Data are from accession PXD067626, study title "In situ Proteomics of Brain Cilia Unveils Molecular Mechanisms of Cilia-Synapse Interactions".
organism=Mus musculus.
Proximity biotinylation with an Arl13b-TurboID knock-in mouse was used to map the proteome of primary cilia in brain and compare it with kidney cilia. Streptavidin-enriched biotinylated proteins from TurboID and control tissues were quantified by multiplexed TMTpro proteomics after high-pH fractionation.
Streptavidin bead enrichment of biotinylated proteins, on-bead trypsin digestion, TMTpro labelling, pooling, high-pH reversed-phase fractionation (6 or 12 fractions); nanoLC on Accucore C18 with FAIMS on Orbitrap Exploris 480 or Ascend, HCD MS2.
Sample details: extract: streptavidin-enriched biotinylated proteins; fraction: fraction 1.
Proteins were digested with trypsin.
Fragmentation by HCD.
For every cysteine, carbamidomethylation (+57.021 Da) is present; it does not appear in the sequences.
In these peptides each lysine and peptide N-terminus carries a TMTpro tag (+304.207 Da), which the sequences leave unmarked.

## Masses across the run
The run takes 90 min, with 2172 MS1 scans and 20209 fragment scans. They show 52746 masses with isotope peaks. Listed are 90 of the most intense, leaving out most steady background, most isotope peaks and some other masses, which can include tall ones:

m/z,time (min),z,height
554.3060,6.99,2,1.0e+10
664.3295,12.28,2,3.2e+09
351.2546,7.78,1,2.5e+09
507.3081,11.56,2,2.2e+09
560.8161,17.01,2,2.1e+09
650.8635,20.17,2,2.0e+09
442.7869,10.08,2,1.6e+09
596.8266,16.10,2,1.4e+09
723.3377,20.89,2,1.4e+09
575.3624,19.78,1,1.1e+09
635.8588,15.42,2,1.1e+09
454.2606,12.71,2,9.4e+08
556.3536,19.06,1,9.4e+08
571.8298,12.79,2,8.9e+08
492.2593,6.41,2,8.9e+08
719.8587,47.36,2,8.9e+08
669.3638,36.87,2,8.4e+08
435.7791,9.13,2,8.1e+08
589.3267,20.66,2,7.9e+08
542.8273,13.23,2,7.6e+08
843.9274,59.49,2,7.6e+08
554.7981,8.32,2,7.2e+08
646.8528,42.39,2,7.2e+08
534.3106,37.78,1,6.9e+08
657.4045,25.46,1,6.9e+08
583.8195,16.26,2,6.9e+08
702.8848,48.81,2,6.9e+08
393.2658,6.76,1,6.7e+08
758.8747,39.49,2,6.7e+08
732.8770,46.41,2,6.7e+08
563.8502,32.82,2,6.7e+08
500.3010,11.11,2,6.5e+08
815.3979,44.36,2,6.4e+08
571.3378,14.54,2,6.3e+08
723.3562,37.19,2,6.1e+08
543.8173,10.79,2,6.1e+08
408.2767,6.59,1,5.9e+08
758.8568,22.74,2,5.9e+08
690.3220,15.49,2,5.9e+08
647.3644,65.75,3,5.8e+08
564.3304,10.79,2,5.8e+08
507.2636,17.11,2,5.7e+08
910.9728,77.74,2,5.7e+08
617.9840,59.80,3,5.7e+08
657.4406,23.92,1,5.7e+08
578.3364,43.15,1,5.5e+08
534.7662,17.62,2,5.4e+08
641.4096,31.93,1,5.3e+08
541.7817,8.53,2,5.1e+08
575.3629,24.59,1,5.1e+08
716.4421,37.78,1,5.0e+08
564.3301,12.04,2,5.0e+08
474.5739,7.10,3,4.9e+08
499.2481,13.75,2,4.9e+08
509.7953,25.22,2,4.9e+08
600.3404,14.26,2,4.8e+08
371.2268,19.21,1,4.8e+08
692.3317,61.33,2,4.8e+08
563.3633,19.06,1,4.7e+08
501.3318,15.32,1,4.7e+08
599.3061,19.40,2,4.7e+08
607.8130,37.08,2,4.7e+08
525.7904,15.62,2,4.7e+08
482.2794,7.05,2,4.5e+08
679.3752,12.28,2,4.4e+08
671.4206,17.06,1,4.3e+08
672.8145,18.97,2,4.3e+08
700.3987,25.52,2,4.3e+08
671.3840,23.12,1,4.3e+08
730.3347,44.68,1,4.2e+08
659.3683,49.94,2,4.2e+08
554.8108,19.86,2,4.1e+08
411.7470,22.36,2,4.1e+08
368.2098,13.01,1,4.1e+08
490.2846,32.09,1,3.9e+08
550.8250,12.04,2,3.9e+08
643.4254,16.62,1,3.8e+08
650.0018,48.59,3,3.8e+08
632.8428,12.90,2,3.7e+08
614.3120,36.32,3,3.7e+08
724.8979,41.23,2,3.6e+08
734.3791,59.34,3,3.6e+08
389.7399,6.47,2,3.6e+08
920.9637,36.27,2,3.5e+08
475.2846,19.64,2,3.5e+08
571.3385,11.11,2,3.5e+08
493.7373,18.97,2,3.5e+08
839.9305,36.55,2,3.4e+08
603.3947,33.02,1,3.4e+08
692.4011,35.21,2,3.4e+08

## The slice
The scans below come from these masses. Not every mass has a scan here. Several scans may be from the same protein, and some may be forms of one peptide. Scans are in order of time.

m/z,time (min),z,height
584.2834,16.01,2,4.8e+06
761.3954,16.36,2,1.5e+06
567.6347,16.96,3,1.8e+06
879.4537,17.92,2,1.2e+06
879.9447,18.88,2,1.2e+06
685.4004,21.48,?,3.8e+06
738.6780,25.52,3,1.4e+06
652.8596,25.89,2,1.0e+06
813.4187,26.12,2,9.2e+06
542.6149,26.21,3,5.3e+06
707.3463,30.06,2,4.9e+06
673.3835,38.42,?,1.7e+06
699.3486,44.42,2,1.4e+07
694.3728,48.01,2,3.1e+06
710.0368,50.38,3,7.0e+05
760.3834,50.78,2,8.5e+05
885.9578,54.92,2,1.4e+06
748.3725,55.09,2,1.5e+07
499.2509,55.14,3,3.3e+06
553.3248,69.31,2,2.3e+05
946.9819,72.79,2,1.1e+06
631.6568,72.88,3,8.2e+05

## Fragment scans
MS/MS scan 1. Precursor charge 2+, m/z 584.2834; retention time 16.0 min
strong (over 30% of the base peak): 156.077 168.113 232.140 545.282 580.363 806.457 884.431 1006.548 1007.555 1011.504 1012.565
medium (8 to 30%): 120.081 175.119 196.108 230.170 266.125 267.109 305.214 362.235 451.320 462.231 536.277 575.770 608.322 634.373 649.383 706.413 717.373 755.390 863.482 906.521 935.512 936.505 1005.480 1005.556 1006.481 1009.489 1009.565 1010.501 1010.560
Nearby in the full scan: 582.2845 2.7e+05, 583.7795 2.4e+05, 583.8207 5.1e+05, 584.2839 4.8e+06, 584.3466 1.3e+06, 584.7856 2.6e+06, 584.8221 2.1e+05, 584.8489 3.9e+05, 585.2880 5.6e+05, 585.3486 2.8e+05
Leading candidate: DTSFEQH [high, 95%]
Source protein: Fatty acid synthase (Fasn, P19096)
What each peak is: 156.077 = y1 | 608.322 = b3 | 755.390 = b4 | 884.431 = b5 | 266.125 = y2-H2O | 267.109 = y2-NH3 | 575.770 = parent-NH3^2 | 120.081 = F immonium | 305.214 = tag ion

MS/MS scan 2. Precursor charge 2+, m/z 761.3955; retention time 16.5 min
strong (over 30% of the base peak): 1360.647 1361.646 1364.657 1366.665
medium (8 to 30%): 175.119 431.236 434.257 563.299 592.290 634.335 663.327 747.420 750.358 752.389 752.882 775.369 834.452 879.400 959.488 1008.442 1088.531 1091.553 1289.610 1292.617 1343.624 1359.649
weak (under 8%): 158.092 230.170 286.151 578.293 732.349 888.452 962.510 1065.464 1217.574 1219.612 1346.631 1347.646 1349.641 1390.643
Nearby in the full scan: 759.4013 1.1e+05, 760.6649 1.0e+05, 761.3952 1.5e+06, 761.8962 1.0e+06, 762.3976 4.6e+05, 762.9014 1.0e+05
Leading candidate: EEALSQEQQR [very high, 99%]
Source protein: Huntingtin-interacting protein 1-related protein (Hip1r, Q9JKY5)
What each peak is: 175.119 = y1 | 431.236 = y3 | 775.369 = y6 | 888.452 = y7 | 959.488 = y8 | 1088.531 = y9 | 434.257 = b1 | 563.299 = b2 | 634.335 = b3 | 747.420 = b4 | 834.452 = b5 | 962.510 = b6 | 1091.553 = b7 | 1219.612 = b8 | 158.092 = y1-NH3 | 286.151 = y2-NH3 | 752.389 = parent-H2O^2 | 752.882 = parent-NH3^2

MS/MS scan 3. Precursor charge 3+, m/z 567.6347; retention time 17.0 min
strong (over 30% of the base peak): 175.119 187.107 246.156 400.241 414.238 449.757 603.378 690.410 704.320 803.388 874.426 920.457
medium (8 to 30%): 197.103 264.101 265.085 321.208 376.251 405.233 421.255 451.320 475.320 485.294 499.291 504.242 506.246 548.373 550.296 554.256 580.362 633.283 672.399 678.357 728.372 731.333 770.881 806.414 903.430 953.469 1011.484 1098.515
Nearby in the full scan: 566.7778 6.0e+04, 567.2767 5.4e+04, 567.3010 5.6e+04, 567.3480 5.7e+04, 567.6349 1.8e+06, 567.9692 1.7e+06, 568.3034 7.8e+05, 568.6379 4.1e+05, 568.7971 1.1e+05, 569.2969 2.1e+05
Leading candidate: AVQSHAVAEEEAR [very high, 99%]
Source protein: MICOS complex subunit Mic60 (Immt, Q8CAQ8)
What each peak is: 175.119 = y1 | 246.156 = y2 | 504.242 = y4 | 633.283 = y5 | 704.320 = y6 | 803.388 = y7 | 874.426 = y8 | 1011.484 = y9 | 506.246 = y9^2 | 1098.515 = y10 | 376.251 = b1 | 475.320 = b2 | 603.378 = b3 | 690.410 = b4 | 414.238 = b5^2 | 449.757 = b6^2 | 499.291 = b7^2 | 728.372 = b11^2 | 672.399 = b4-H2O | 405.233 = b5-H2O^2

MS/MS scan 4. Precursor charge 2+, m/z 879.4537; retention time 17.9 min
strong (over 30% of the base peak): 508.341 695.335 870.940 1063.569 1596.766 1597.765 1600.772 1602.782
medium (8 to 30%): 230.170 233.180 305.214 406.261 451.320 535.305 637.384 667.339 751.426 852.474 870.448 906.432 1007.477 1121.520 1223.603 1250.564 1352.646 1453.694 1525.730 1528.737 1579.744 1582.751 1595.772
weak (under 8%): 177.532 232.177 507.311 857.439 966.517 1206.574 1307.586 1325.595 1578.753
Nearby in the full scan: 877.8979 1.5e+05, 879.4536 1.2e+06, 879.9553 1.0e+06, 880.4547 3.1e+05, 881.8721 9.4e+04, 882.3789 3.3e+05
Leading candidate: TECPNTNEGK [very high, 99%]
Source protein: MICOS complex subunit Mic60 (Immt, Q8CAQ8)
What each peak is: 451.320 = y1 | 508.341 = y2 | 637.384 = y3 | 751.426 = y4 | 852.474 = y5 | 966.517 = y6 | 1063.569 = y7 | 1223.603 = y8 | 1352.646 = y9 | 406.261 = b1 | 535.305 = b2 | 695.335 = b3 | 906.432 = b5 | 1007.477 = b6 | 1121.520 = b7 | 1250.564 = b8 | 1307.586 = b9 | 1206.574 = y8-NH3 | 507.311 = a2 | 667.339 = a3 | 870.448 = parent-H2O^2 | 870.940 = parent-NH3^2 | 305.214 = tag ion

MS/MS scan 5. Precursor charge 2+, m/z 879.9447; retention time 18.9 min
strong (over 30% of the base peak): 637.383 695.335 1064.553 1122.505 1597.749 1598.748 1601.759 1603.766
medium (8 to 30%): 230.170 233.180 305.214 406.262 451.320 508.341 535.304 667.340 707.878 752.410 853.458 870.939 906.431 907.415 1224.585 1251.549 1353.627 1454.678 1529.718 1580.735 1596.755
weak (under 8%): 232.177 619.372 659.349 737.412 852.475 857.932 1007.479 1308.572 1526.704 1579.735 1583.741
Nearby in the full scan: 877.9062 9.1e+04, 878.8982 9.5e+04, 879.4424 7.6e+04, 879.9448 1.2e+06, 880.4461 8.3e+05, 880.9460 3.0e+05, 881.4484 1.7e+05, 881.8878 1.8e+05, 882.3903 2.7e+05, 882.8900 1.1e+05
Compared with scan 4, this peptide measures about 0.98 Da heavier. Recurring here: scan 4's b1, b2, b3, b5, b6, y1, y2 and y3. Moved by the same mass: that scan's b7 to 1122.505, b8 to 1251.549, b9 to 1308.572, y4 to 752.410, y5 to 853.458.
Leading candidate: TECPNTN[Deamidated]EGK [very high, 99%]
Source protein: MICOS complex subunit Mic60 (Immt, Q8CAQ8)
What each peak is: 451.320 = y1 | 508.341 = y2 | 637.383 = y3 | 752.410 = y4 | 853.458 = y5 | 1064.553 = y7 | 1224.585 = y8 | 1353.627 = y9 | 406.262 = b1 | 535.304 = b2 | 695.335 = b3 | 906.431 = b5 | 1007.479 = b6 | 1122.505 = b7 | 1251.549 = b8 | 1308.572 = b9 | 619.372 = y3-H2O | 667.340 = a3 | 870.939 = parent-H2O^2 | 305.214 = tag ion

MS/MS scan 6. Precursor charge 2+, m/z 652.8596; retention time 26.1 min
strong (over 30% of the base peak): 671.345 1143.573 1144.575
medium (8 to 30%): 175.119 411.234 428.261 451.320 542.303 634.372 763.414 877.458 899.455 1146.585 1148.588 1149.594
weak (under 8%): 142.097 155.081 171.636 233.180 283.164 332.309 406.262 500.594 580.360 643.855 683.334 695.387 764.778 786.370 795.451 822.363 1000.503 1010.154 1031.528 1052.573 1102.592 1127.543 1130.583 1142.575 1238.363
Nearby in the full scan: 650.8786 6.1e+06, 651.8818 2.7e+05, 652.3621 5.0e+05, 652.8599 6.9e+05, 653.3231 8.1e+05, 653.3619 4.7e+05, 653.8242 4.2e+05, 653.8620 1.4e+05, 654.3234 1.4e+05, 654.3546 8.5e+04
Leading candidate: TLDENPGVR [very high, 99%]
Source protein: Syntaxin-binding protein 3 (Stxbp3, Q60770)
What each peak is: 175.119 = y1 | 428.261 = y4 | 542.303 = y5 | 671.345 = y6 | 786.370 = y7 | 899.455 = y8 | 406.262 = b1 | 634.372 = b3 | 763.414 = b4 | 877.458 = b5 | 1031.528 = b7 | 411.234 = y4-NH3 | 643.855 = parent-H2O^2

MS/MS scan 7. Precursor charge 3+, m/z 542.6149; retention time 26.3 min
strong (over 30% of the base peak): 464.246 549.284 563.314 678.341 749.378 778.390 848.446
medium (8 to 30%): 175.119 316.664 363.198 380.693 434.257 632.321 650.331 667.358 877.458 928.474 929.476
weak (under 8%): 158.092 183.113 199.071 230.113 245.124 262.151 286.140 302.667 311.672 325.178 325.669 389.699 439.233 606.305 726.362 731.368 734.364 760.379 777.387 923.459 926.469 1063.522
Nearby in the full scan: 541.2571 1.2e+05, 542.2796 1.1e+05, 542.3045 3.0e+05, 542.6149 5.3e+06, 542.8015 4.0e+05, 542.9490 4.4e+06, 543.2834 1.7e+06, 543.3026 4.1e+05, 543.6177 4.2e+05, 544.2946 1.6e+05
Leading candidate: EDTQVADVTTSR [very high, 99%]
Source protein: Fatty acid synthase (Fasn, P19096)
What each peak is: 175.119 = y1 | 262.151 = y2 | 363.198 = y3 | 464.246 = y4 | 563.314 = y5 | 678.341 = y6 | 749.378 = y7 | 848.446 = y8 | 434.257 = b1 | 549.284 = b2 | 650.331 = b3 | 778.390 = b4 | 877.458 = b5 | 1063.522 = b7 | 158.092 = y1-NH3 | 245.124 = y2-NH3 | 731.368 = y7-H2O | 632.321 = b3-H2O | 760.379 = b4-H2O | 230.113 = TQ internal | 286.140 = VAD internal

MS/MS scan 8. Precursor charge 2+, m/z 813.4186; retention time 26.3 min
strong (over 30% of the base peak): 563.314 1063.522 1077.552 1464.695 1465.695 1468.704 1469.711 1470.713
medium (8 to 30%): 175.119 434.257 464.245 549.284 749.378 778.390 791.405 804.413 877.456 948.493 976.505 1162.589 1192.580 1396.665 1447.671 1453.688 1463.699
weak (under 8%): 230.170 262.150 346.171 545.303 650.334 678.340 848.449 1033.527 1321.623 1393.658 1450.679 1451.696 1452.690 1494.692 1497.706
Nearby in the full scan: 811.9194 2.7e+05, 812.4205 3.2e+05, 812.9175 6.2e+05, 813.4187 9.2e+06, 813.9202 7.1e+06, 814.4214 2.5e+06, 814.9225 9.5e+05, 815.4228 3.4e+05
Same neutral mass as scan 7, at another charge and at about the same time. The peaks in common include scan 7's b7, y1, y2, y4, y5, y6, y7 and y8.
Leading candidate: EDTQVADVTTSR [very high, 99%]
Source protein: Fatty acid synthase (Fasn, P19096)
What each peak is: 175.119 = y1 | 262.150 = y2 | 464.245 = y4 | 563.314 = y5 | 678.340 = y6 | 749.378 = y7 | 848.449 = y8 | 976.505 = y9 | 1077.552 = y10 | 1192.580 = y11 | 434.257 = b1 | 549.284 = b2 | 650.334 = b3 | 778.390 = b4 | 877.456 = b5 | 948.493 = b6 | 1063.522 = b7 | 1162.589 = b8 | 346.171 = y3-NH3 | 545.303 = y5-H2O | 804.413 = parent-H2O^2

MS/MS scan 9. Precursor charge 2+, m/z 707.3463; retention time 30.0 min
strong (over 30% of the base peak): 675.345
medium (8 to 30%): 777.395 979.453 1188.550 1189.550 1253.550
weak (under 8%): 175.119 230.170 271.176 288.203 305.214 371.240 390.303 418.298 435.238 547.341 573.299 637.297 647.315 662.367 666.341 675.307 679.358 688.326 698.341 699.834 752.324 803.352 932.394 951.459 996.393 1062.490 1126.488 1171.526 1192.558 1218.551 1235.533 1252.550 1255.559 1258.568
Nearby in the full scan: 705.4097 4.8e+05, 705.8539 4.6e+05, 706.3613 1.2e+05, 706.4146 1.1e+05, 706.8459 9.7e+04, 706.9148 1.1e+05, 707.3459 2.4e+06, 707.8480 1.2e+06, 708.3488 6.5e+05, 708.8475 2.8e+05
Leading candidate: IEDDSDM[Oxidation]IR [very high, 99%]
Source protein: Syntaxin-binding protein 3 (Stxbp3, Q60770)
What each peak is: 175.119 = y1 | 288.203 = y2 | 435.238 = y3 | 637.297 = y5 | 752.324 = y6 | 996.393 = y8 | 418.298 = b1 | 547.341 = b2 | 662.367 = b3 | 777.395 = b4 | 979.453 = b6 | 1126.488 = b7 | 271.176 = y2-NH3 | 371.240 = y3-CH4SO | 573.299 = y5-CH4SO | 688.326 = y6-CH4SO | 803.352 = y7-CH4SO | 932.394 = y8-CH4SO | 1062.490 = b7-CH4SO | 390.303 = a1 | 951.459 = a6 | 675.345 = parent-CH4SO^2 | 698.341 = parent-H2O^2 | 305.214 = tag ion

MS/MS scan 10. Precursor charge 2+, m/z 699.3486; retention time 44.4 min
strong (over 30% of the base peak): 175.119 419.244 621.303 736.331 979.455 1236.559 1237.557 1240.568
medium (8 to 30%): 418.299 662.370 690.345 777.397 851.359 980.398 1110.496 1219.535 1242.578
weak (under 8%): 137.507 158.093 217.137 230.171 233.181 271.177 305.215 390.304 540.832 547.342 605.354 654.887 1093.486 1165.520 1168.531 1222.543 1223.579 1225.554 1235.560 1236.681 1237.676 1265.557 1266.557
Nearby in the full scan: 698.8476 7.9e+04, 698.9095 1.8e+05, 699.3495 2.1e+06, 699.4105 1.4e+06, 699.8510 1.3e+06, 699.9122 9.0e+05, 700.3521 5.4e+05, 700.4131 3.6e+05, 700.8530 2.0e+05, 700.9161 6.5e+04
Against scan 9, this peptide measures about 16.00 Da lighter. The peaks in common include that scan's b1, b2, b3, b4, b6 and y1. Moved by the same mass: that scan's b7 to 1110.496, y3 to 419.244, y5 to 621.303, y6 to 736.331, y8 to 980.398.
Leading candidate: IEDDSDMIR [very high, 99%]
Source protein: Syntaxin-binding protein 3 (Stxbp3, Q60770)
What each peak is: 175.119 = y1 | 419.244 = y3 | 621.303 = y5 | 736.331 = y6 | 851.359 = y7 | 980.398 = y8 | 418.299 = b1 | 547.342 = b2 | 662.370 = b3 | 777.397 = b4 | 979.455 = b6 | 1110.496 = b7 | 1223.579 = b8 | 158.093 = y1-NH3 | 271.177 = y2-NH3 | 390.304 = a1 | 690.345 = parent-H2O^2 | 305.215 = tag ion

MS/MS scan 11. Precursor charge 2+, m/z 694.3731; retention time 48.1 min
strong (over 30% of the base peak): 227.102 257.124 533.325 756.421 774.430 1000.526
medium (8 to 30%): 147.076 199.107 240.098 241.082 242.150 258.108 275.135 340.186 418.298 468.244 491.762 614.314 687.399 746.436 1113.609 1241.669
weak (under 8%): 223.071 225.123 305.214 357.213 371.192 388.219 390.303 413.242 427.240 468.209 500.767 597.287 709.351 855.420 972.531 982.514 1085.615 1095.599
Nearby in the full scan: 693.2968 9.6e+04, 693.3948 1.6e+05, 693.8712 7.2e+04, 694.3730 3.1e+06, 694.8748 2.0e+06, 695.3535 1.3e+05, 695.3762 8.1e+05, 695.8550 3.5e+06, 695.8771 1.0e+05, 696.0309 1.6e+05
Leading candidate: LDPGSPELQQ [very high, 99%]
Source protein: Fatty acid synthase (Fasn, P19096)
What each peak is: 147.076 = y1 | 275.135 = y2 | 388.219 = y3 | 614.314 = y5 | 855.420 = y8 | 418.298 = b1 | 533.325 = b2 | 687.399 = b4 | 774.430 = b5 | 1000.526 = b7 | 1113.609 = b8 | 1241.669 = b9 | 257.124 = y2-H2O | 258.108 = y2-NH3 | 371.192 = y3-NH3 | 597.287 = y5-NH3 | 756.421 = b5-H2O | 982.514 = b7-H2O | 1095.599 = b8-H2O | 390.303 = a1 | 746.436 = a5 | 972.531 = a7 | 1085.615 = a8 | 199.107 = PE-CO internal | 227.102 = PE internal | 242.150 = LQ internal | 340.186 = PEL internal | 468.209 = PGSPE internal | 468.244 = PELQ internal | 305.214 = tag ion

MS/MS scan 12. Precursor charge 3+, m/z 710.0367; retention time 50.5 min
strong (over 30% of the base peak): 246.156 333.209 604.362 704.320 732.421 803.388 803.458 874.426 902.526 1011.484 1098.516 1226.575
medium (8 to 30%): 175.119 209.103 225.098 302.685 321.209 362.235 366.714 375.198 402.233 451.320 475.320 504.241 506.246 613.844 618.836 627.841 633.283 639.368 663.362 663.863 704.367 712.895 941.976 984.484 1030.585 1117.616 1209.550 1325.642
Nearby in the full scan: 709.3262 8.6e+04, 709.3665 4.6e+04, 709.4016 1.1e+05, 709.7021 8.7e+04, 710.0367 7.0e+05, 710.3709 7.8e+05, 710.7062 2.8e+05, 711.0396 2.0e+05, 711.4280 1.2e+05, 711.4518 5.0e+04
Relative to scan 3, this peptide measures about 427.21 Da heavier. Shared peaks include scan 3's y4, y5, y6, y7, y8, y9, y9^2 and y10. Moved by the same mass, divided by the ion's charge: that scan's b1 to 803.458 (b5 here), b2 to 902.526 (b6 here), b3 to 1030.585 (b7 here), b4 to 1117.616 (b8 here), b5^2 to 627.841 (b9^2 here).
Leading candidate: GIEQAVQSHAVAEEEAR [very high, 99%]
Source protein: MICOS complex subunit Mic60 (Immt, Q8CAQ8)
What each peak is: 175.119 = y1 | 246.156 = y2 | 375.198 = y3 | 504.241 = y4 | 633.283 = y5 | 704.320 = y6 | 803.388 = y7 | 874.426 = y8 | 1011.484 = y9 | 506.246 = y9^2 | 1098.516 = y10 | 1226.575 = y11 | 1325.642 = y12 | 362.235 = b1 | 475.320 = b2 | 604.362 = b3 | 732.421 = b4 | 803.458 = b5 | 902.526 = b6 | 1030.585 = b7 | 1117.616 = b8 | 627.841 = b9^2 | 663.362 = b10^2 | 712.895 = b11^2 | 941.976 = b15^2 | 1209.550 = y11-NH3 | 618.836 = b9-H2O^2 | 704.367 = parent-NH3^3 | 209.103 = HA internal | 225.098 = SH internal | 663.863 = b10^2 M+1

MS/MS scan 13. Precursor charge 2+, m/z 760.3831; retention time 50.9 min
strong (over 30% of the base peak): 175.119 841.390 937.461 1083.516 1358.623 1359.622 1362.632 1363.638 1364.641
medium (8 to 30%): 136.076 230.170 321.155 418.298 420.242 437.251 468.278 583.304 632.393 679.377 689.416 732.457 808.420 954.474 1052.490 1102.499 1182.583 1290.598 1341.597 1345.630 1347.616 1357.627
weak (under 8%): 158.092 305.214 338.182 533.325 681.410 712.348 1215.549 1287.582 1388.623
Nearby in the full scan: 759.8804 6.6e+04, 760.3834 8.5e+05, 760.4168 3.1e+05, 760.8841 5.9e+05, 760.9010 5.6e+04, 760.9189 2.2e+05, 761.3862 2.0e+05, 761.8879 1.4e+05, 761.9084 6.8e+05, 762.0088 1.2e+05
Leading candidate: YDEEIEVYR [very high, 99%]
Source protein: Transmembrane protein 201 (Tmem201, A2A8U2)
What each peak is: 175.119 = y1 | 338.182 = y2 | 437.251 = y3 | 679.377 = y5 | 808.420 = y6 | 937.461 = y7 | 1052.490 = y8 | 468.278 = b1 | 583.304 = b2 | 712.348 = b3 | 841.390 = b4 | 954.474 = b5 | 1083.516 = b6 | 1182.583 = b7 | 158.092 = y1-NH3 | 321.155 = y2-NH3 | 136.076 = Y immonium | 305.214 = tag ion

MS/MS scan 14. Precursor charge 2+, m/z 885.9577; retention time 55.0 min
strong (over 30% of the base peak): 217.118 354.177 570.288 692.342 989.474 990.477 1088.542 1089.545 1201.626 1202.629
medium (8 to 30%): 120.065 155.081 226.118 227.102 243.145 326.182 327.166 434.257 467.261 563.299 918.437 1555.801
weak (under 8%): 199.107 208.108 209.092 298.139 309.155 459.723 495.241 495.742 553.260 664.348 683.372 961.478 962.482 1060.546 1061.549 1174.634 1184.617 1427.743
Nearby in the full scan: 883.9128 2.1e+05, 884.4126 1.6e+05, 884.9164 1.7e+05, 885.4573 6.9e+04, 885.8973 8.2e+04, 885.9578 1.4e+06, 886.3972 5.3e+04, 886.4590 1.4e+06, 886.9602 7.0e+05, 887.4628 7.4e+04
Leading candidate: EEEPEAVLPGAQPT [very high, 99%]
Source protein: Fatty acid synthase (Fasn, P19096)
What each peak is: 120.065 = y1 | 217.118 = y2 | 570.288 = y6 | 683.372 = y7 | 434.257 = b1 | 563.299 = b2 | 692.342 = b3 | 918.437 = b5 | 989.474 = b6 | 1088.542 = b7 | 1201.626 = b8 | 199.107 = y2-H2O | 327.166 = y3-H2O | 553.260 = y6-NH3 | 664.348 = a3 | 961.478 = a6 | 1060.546 = a7 | 155.081 = PG internal | 209.092 = EP-H2O internal | 226.118 = QP internal | 227.102 = EP internal | 298.139 = PEA internal | 354.177 = PGAQ internal | 990.477 = b6 M+1 | 1061.549 = a7 M+1 | 1089.545 = b7 M+1

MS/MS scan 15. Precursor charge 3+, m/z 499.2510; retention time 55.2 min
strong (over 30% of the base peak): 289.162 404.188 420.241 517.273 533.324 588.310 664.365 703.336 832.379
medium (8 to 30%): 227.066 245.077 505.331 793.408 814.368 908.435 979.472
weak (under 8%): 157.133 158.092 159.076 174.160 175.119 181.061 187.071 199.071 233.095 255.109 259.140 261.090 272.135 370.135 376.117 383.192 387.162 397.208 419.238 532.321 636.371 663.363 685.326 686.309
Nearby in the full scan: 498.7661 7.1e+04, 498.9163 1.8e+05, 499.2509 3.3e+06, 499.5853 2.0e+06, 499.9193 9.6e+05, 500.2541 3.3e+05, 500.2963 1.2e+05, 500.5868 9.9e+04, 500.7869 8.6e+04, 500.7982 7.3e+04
Leading candidate: DIMEDAIDNR [very high, 99%]
Source protein: Syntaxin-binding protein 3 (Stxbp3, Q60770)
What each peak is: 175.119 = y1 | 289.162 = y2 | 404.188 = y3 | 517.273 = y4 | 259.140 = y4^2 | 588.310 = y5 | 703.336 = y6 | 832.379 = y7 | 420.241 = b1 | 533.324 = b2 | 664.365 = b3 | 793.408 = b4 | 908.435 = b5 | 979.472 = b6 | 158.092 = y1-NH3 | 272.135 = y2-NH3 | 387.162 = y3-NH3 | 685.326 = y6-H2O | 686.309 = y6-NH3 | 814.368 = y7-H2O | 505.331 = a2 | 636.371 = a3 | 159.076 = DA-CO internal | 187.071 = DA internal | 227.066 = ED-H2O internal | 233.095 = ME-CO internal | 245.077 = ED internal | 261.090 = ME internal | 376.117 = MED internal

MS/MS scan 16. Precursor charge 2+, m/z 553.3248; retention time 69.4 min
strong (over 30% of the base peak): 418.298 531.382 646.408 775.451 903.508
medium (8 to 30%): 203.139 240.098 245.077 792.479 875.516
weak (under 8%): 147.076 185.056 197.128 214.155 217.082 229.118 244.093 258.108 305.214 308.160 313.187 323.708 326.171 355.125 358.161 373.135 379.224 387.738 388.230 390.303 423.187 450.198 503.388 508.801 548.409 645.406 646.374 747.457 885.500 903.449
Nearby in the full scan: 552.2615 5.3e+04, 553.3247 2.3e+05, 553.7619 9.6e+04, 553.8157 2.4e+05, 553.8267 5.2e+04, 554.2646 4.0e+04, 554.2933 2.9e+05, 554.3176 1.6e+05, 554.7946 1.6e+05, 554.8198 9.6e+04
Leading candidate: LLDEQLA [high, 95%]
Source protein: Huntingtin-interacting protein 1-related protein (Hip1r, Q9JKY5)
What each peak is: 203.139 = y2 | 418.298 = b1 | 531.382 = b2 | 646.408 = b3 | 775.451 = b4 | 903.508 = b5 | 313.187 = y3-H2O | 885.500 = b5-H2O | 390.303 = a1 | 503.388 = a2 | 747.457 = a4 | 875.516 = a5 | 217.082 = DE-CO internal | 229.118 = LD internal | 240.098 = EQ-H2O internal | 245.077 = DE internal | 258.108 = EQ internal | 355.125 = DEQ-H2O internal | 358.161 = LDE internal | 373.135 = DEQ internal | 305.214 = tag ion

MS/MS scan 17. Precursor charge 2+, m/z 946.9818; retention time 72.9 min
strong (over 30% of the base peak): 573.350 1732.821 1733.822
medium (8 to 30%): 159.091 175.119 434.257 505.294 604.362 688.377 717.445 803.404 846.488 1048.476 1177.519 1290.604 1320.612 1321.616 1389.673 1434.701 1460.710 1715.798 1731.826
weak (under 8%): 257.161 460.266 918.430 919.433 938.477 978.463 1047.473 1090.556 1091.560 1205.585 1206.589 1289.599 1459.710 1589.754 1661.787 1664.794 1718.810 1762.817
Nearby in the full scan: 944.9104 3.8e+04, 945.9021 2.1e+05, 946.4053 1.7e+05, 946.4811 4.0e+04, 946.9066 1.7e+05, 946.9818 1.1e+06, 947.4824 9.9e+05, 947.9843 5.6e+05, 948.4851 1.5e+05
Leading candidate: EAVLEEDDDLWVR [very high, 99%]
Source protein: Syntaxin-binding protein 3 (Stxbp3, Q60770)
What each peak is: 175.119 = y1 | 460.266 = y3 | 573.350 = y4 | 688.377 = y5 | 803.404 = y6 | 918.430 = y7 | 1047.473 = y8 | 1289.599 = y10 | 1459.710 = y12 | 434.257 = b1 | 505.294 = b2 | 604.362 = b3 | 717.445 = b4 | 846.488 = b5 | 1090.556 = b7 | 1205.585 = b8 | 1320.612 = b9 | 257.161 = y2-NH3 | 159.091 = W immonium | 919.433 = y7 M+1 | 1091.560 = b7 M+1 | 1206.589 = b8 M+1

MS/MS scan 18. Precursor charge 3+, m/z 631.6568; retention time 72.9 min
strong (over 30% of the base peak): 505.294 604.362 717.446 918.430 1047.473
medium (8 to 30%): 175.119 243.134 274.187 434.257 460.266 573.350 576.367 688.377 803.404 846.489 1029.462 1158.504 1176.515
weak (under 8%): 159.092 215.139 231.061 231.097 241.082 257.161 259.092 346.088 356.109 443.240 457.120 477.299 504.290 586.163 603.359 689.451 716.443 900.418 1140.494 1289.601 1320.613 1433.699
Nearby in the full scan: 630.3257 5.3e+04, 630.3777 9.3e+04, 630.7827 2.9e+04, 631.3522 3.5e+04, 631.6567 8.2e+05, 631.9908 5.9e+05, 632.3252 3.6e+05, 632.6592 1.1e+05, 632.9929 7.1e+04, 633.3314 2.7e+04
Same neutral mass as scan 17, in a different charge state and at about the same time. Recurring here: that scan's y1, y3, y4, y5, y6, y7, y8 and y10.
Leading candidate: EAVLEEDDDLWVR [very high, 99%]
Source protein: Syntaxin-binding protein 3 (Stxbp3, Q60770)
What each peak is: 175.119 = y1 | 274.187 = y2 | 460.266 = y3 | 573.350 = y4 | 688.377 = y5 | 803.404 = y6 | 918.430 = y7 | 1047.473 = y8 | 1176.515 = y9 | 1289.601 = y10 | 434.257 = b1 | 505.294 = b2 | 604.362 = b3 | 717.446 = b4 | 846.489 = b5 | 1320.613 = b9 | 1433.699 = b10 | 257.161 = y2-NH3 | 443.240 = y3-NH3 | 900.418 = y7-H2O | 1029.462 = y8-H2O | 1158.504 = y9-H2O | 477.299 = a2 | 576.367 = a3 | 689.451 = a4 | 215.139 = LE-CO internal | 231.061 = DD internal | 231.097 = EE-CO internal | 241.082 = EE-H2O internal | 243.134 = LE internal | 259.092 = EE internal | 346.088 = DDD internal | 159.092 = W immonium

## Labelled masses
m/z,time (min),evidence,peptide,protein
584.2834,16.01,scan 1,DTSFEQH,Fasn
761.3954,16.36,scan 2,EEALSQEQQR,Hip1r
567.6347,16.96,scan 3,AVQSHAVAEEEAR,Immt
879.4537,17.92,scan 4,TECPNTNEGK,Immt
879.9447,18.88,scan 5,TECPNTN[Deamidated]EGK,Immt
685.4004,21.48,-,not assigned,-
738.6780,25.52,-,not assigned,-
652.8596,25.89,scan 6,TLDENPGVR,Stxbp3
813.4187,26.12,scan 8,EDTQVADVTTSR,Fasn
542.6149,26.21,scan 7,EDTQVADVTTSR,Fasn
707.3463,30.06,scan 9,IEDDSDM[Oxidation]IR,Stxbp3
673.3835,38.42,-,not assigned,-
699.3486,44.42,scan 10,IEDDSDMIR,Stxbp3
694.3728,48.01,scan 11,LDPGSPELQQ,Fasn
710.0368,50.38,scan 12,GIEQAVQSHAVAEEEAR,Immt
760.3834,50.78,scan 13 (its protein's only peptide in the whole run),YDEEIEVYR,Tmem201 (rests on one peptide)
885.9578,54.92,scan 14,EEEPEAVLPGAQPT,Fasn
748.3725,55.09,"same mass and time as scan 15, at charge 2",DIMEDAIDNR,Stxbp3
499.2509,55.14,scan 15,DIMEDAIDNR,Stxbp3
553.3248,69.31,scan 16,LLDEQLA,Hip1r
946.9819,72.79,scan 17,EAVLEEDDDLWVR,Stxbp3
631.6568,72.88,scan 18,EAVLEEDDDLWVR,Stxbp3

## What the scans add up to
- Scans 1, 7, 8, 11 and 14: 4 peptides of Fatty acid synthase (Fasn, P19096). These scans cover residues 1072-1083, 1479-1488, 1718-1724 and 1851-1864 of its 2504 residues.
- Scans 2 and 16: 2 peptides of Huntingtin-interacting protein 1-related protein (Hip1r, Q9JKY5). These scans cover residues 581-590 and 616-622 of its 1068 residues.
- Scans 3, 4, 5 and 12: 3 peptides of MICOS complex subunit Mic60 (Immt, Q8CAQ8). These scans cover residues 170-179 and 547-563 of its 757 residues.
- Scans 6, 9, 10, 15, 17 and 18: 4 peptides of Syntaxin-binding protein 3 (Stxbp3, Q60770). These scans cover residues 187-195, 279-291, 432-440 and 480-489 of its 592 residues.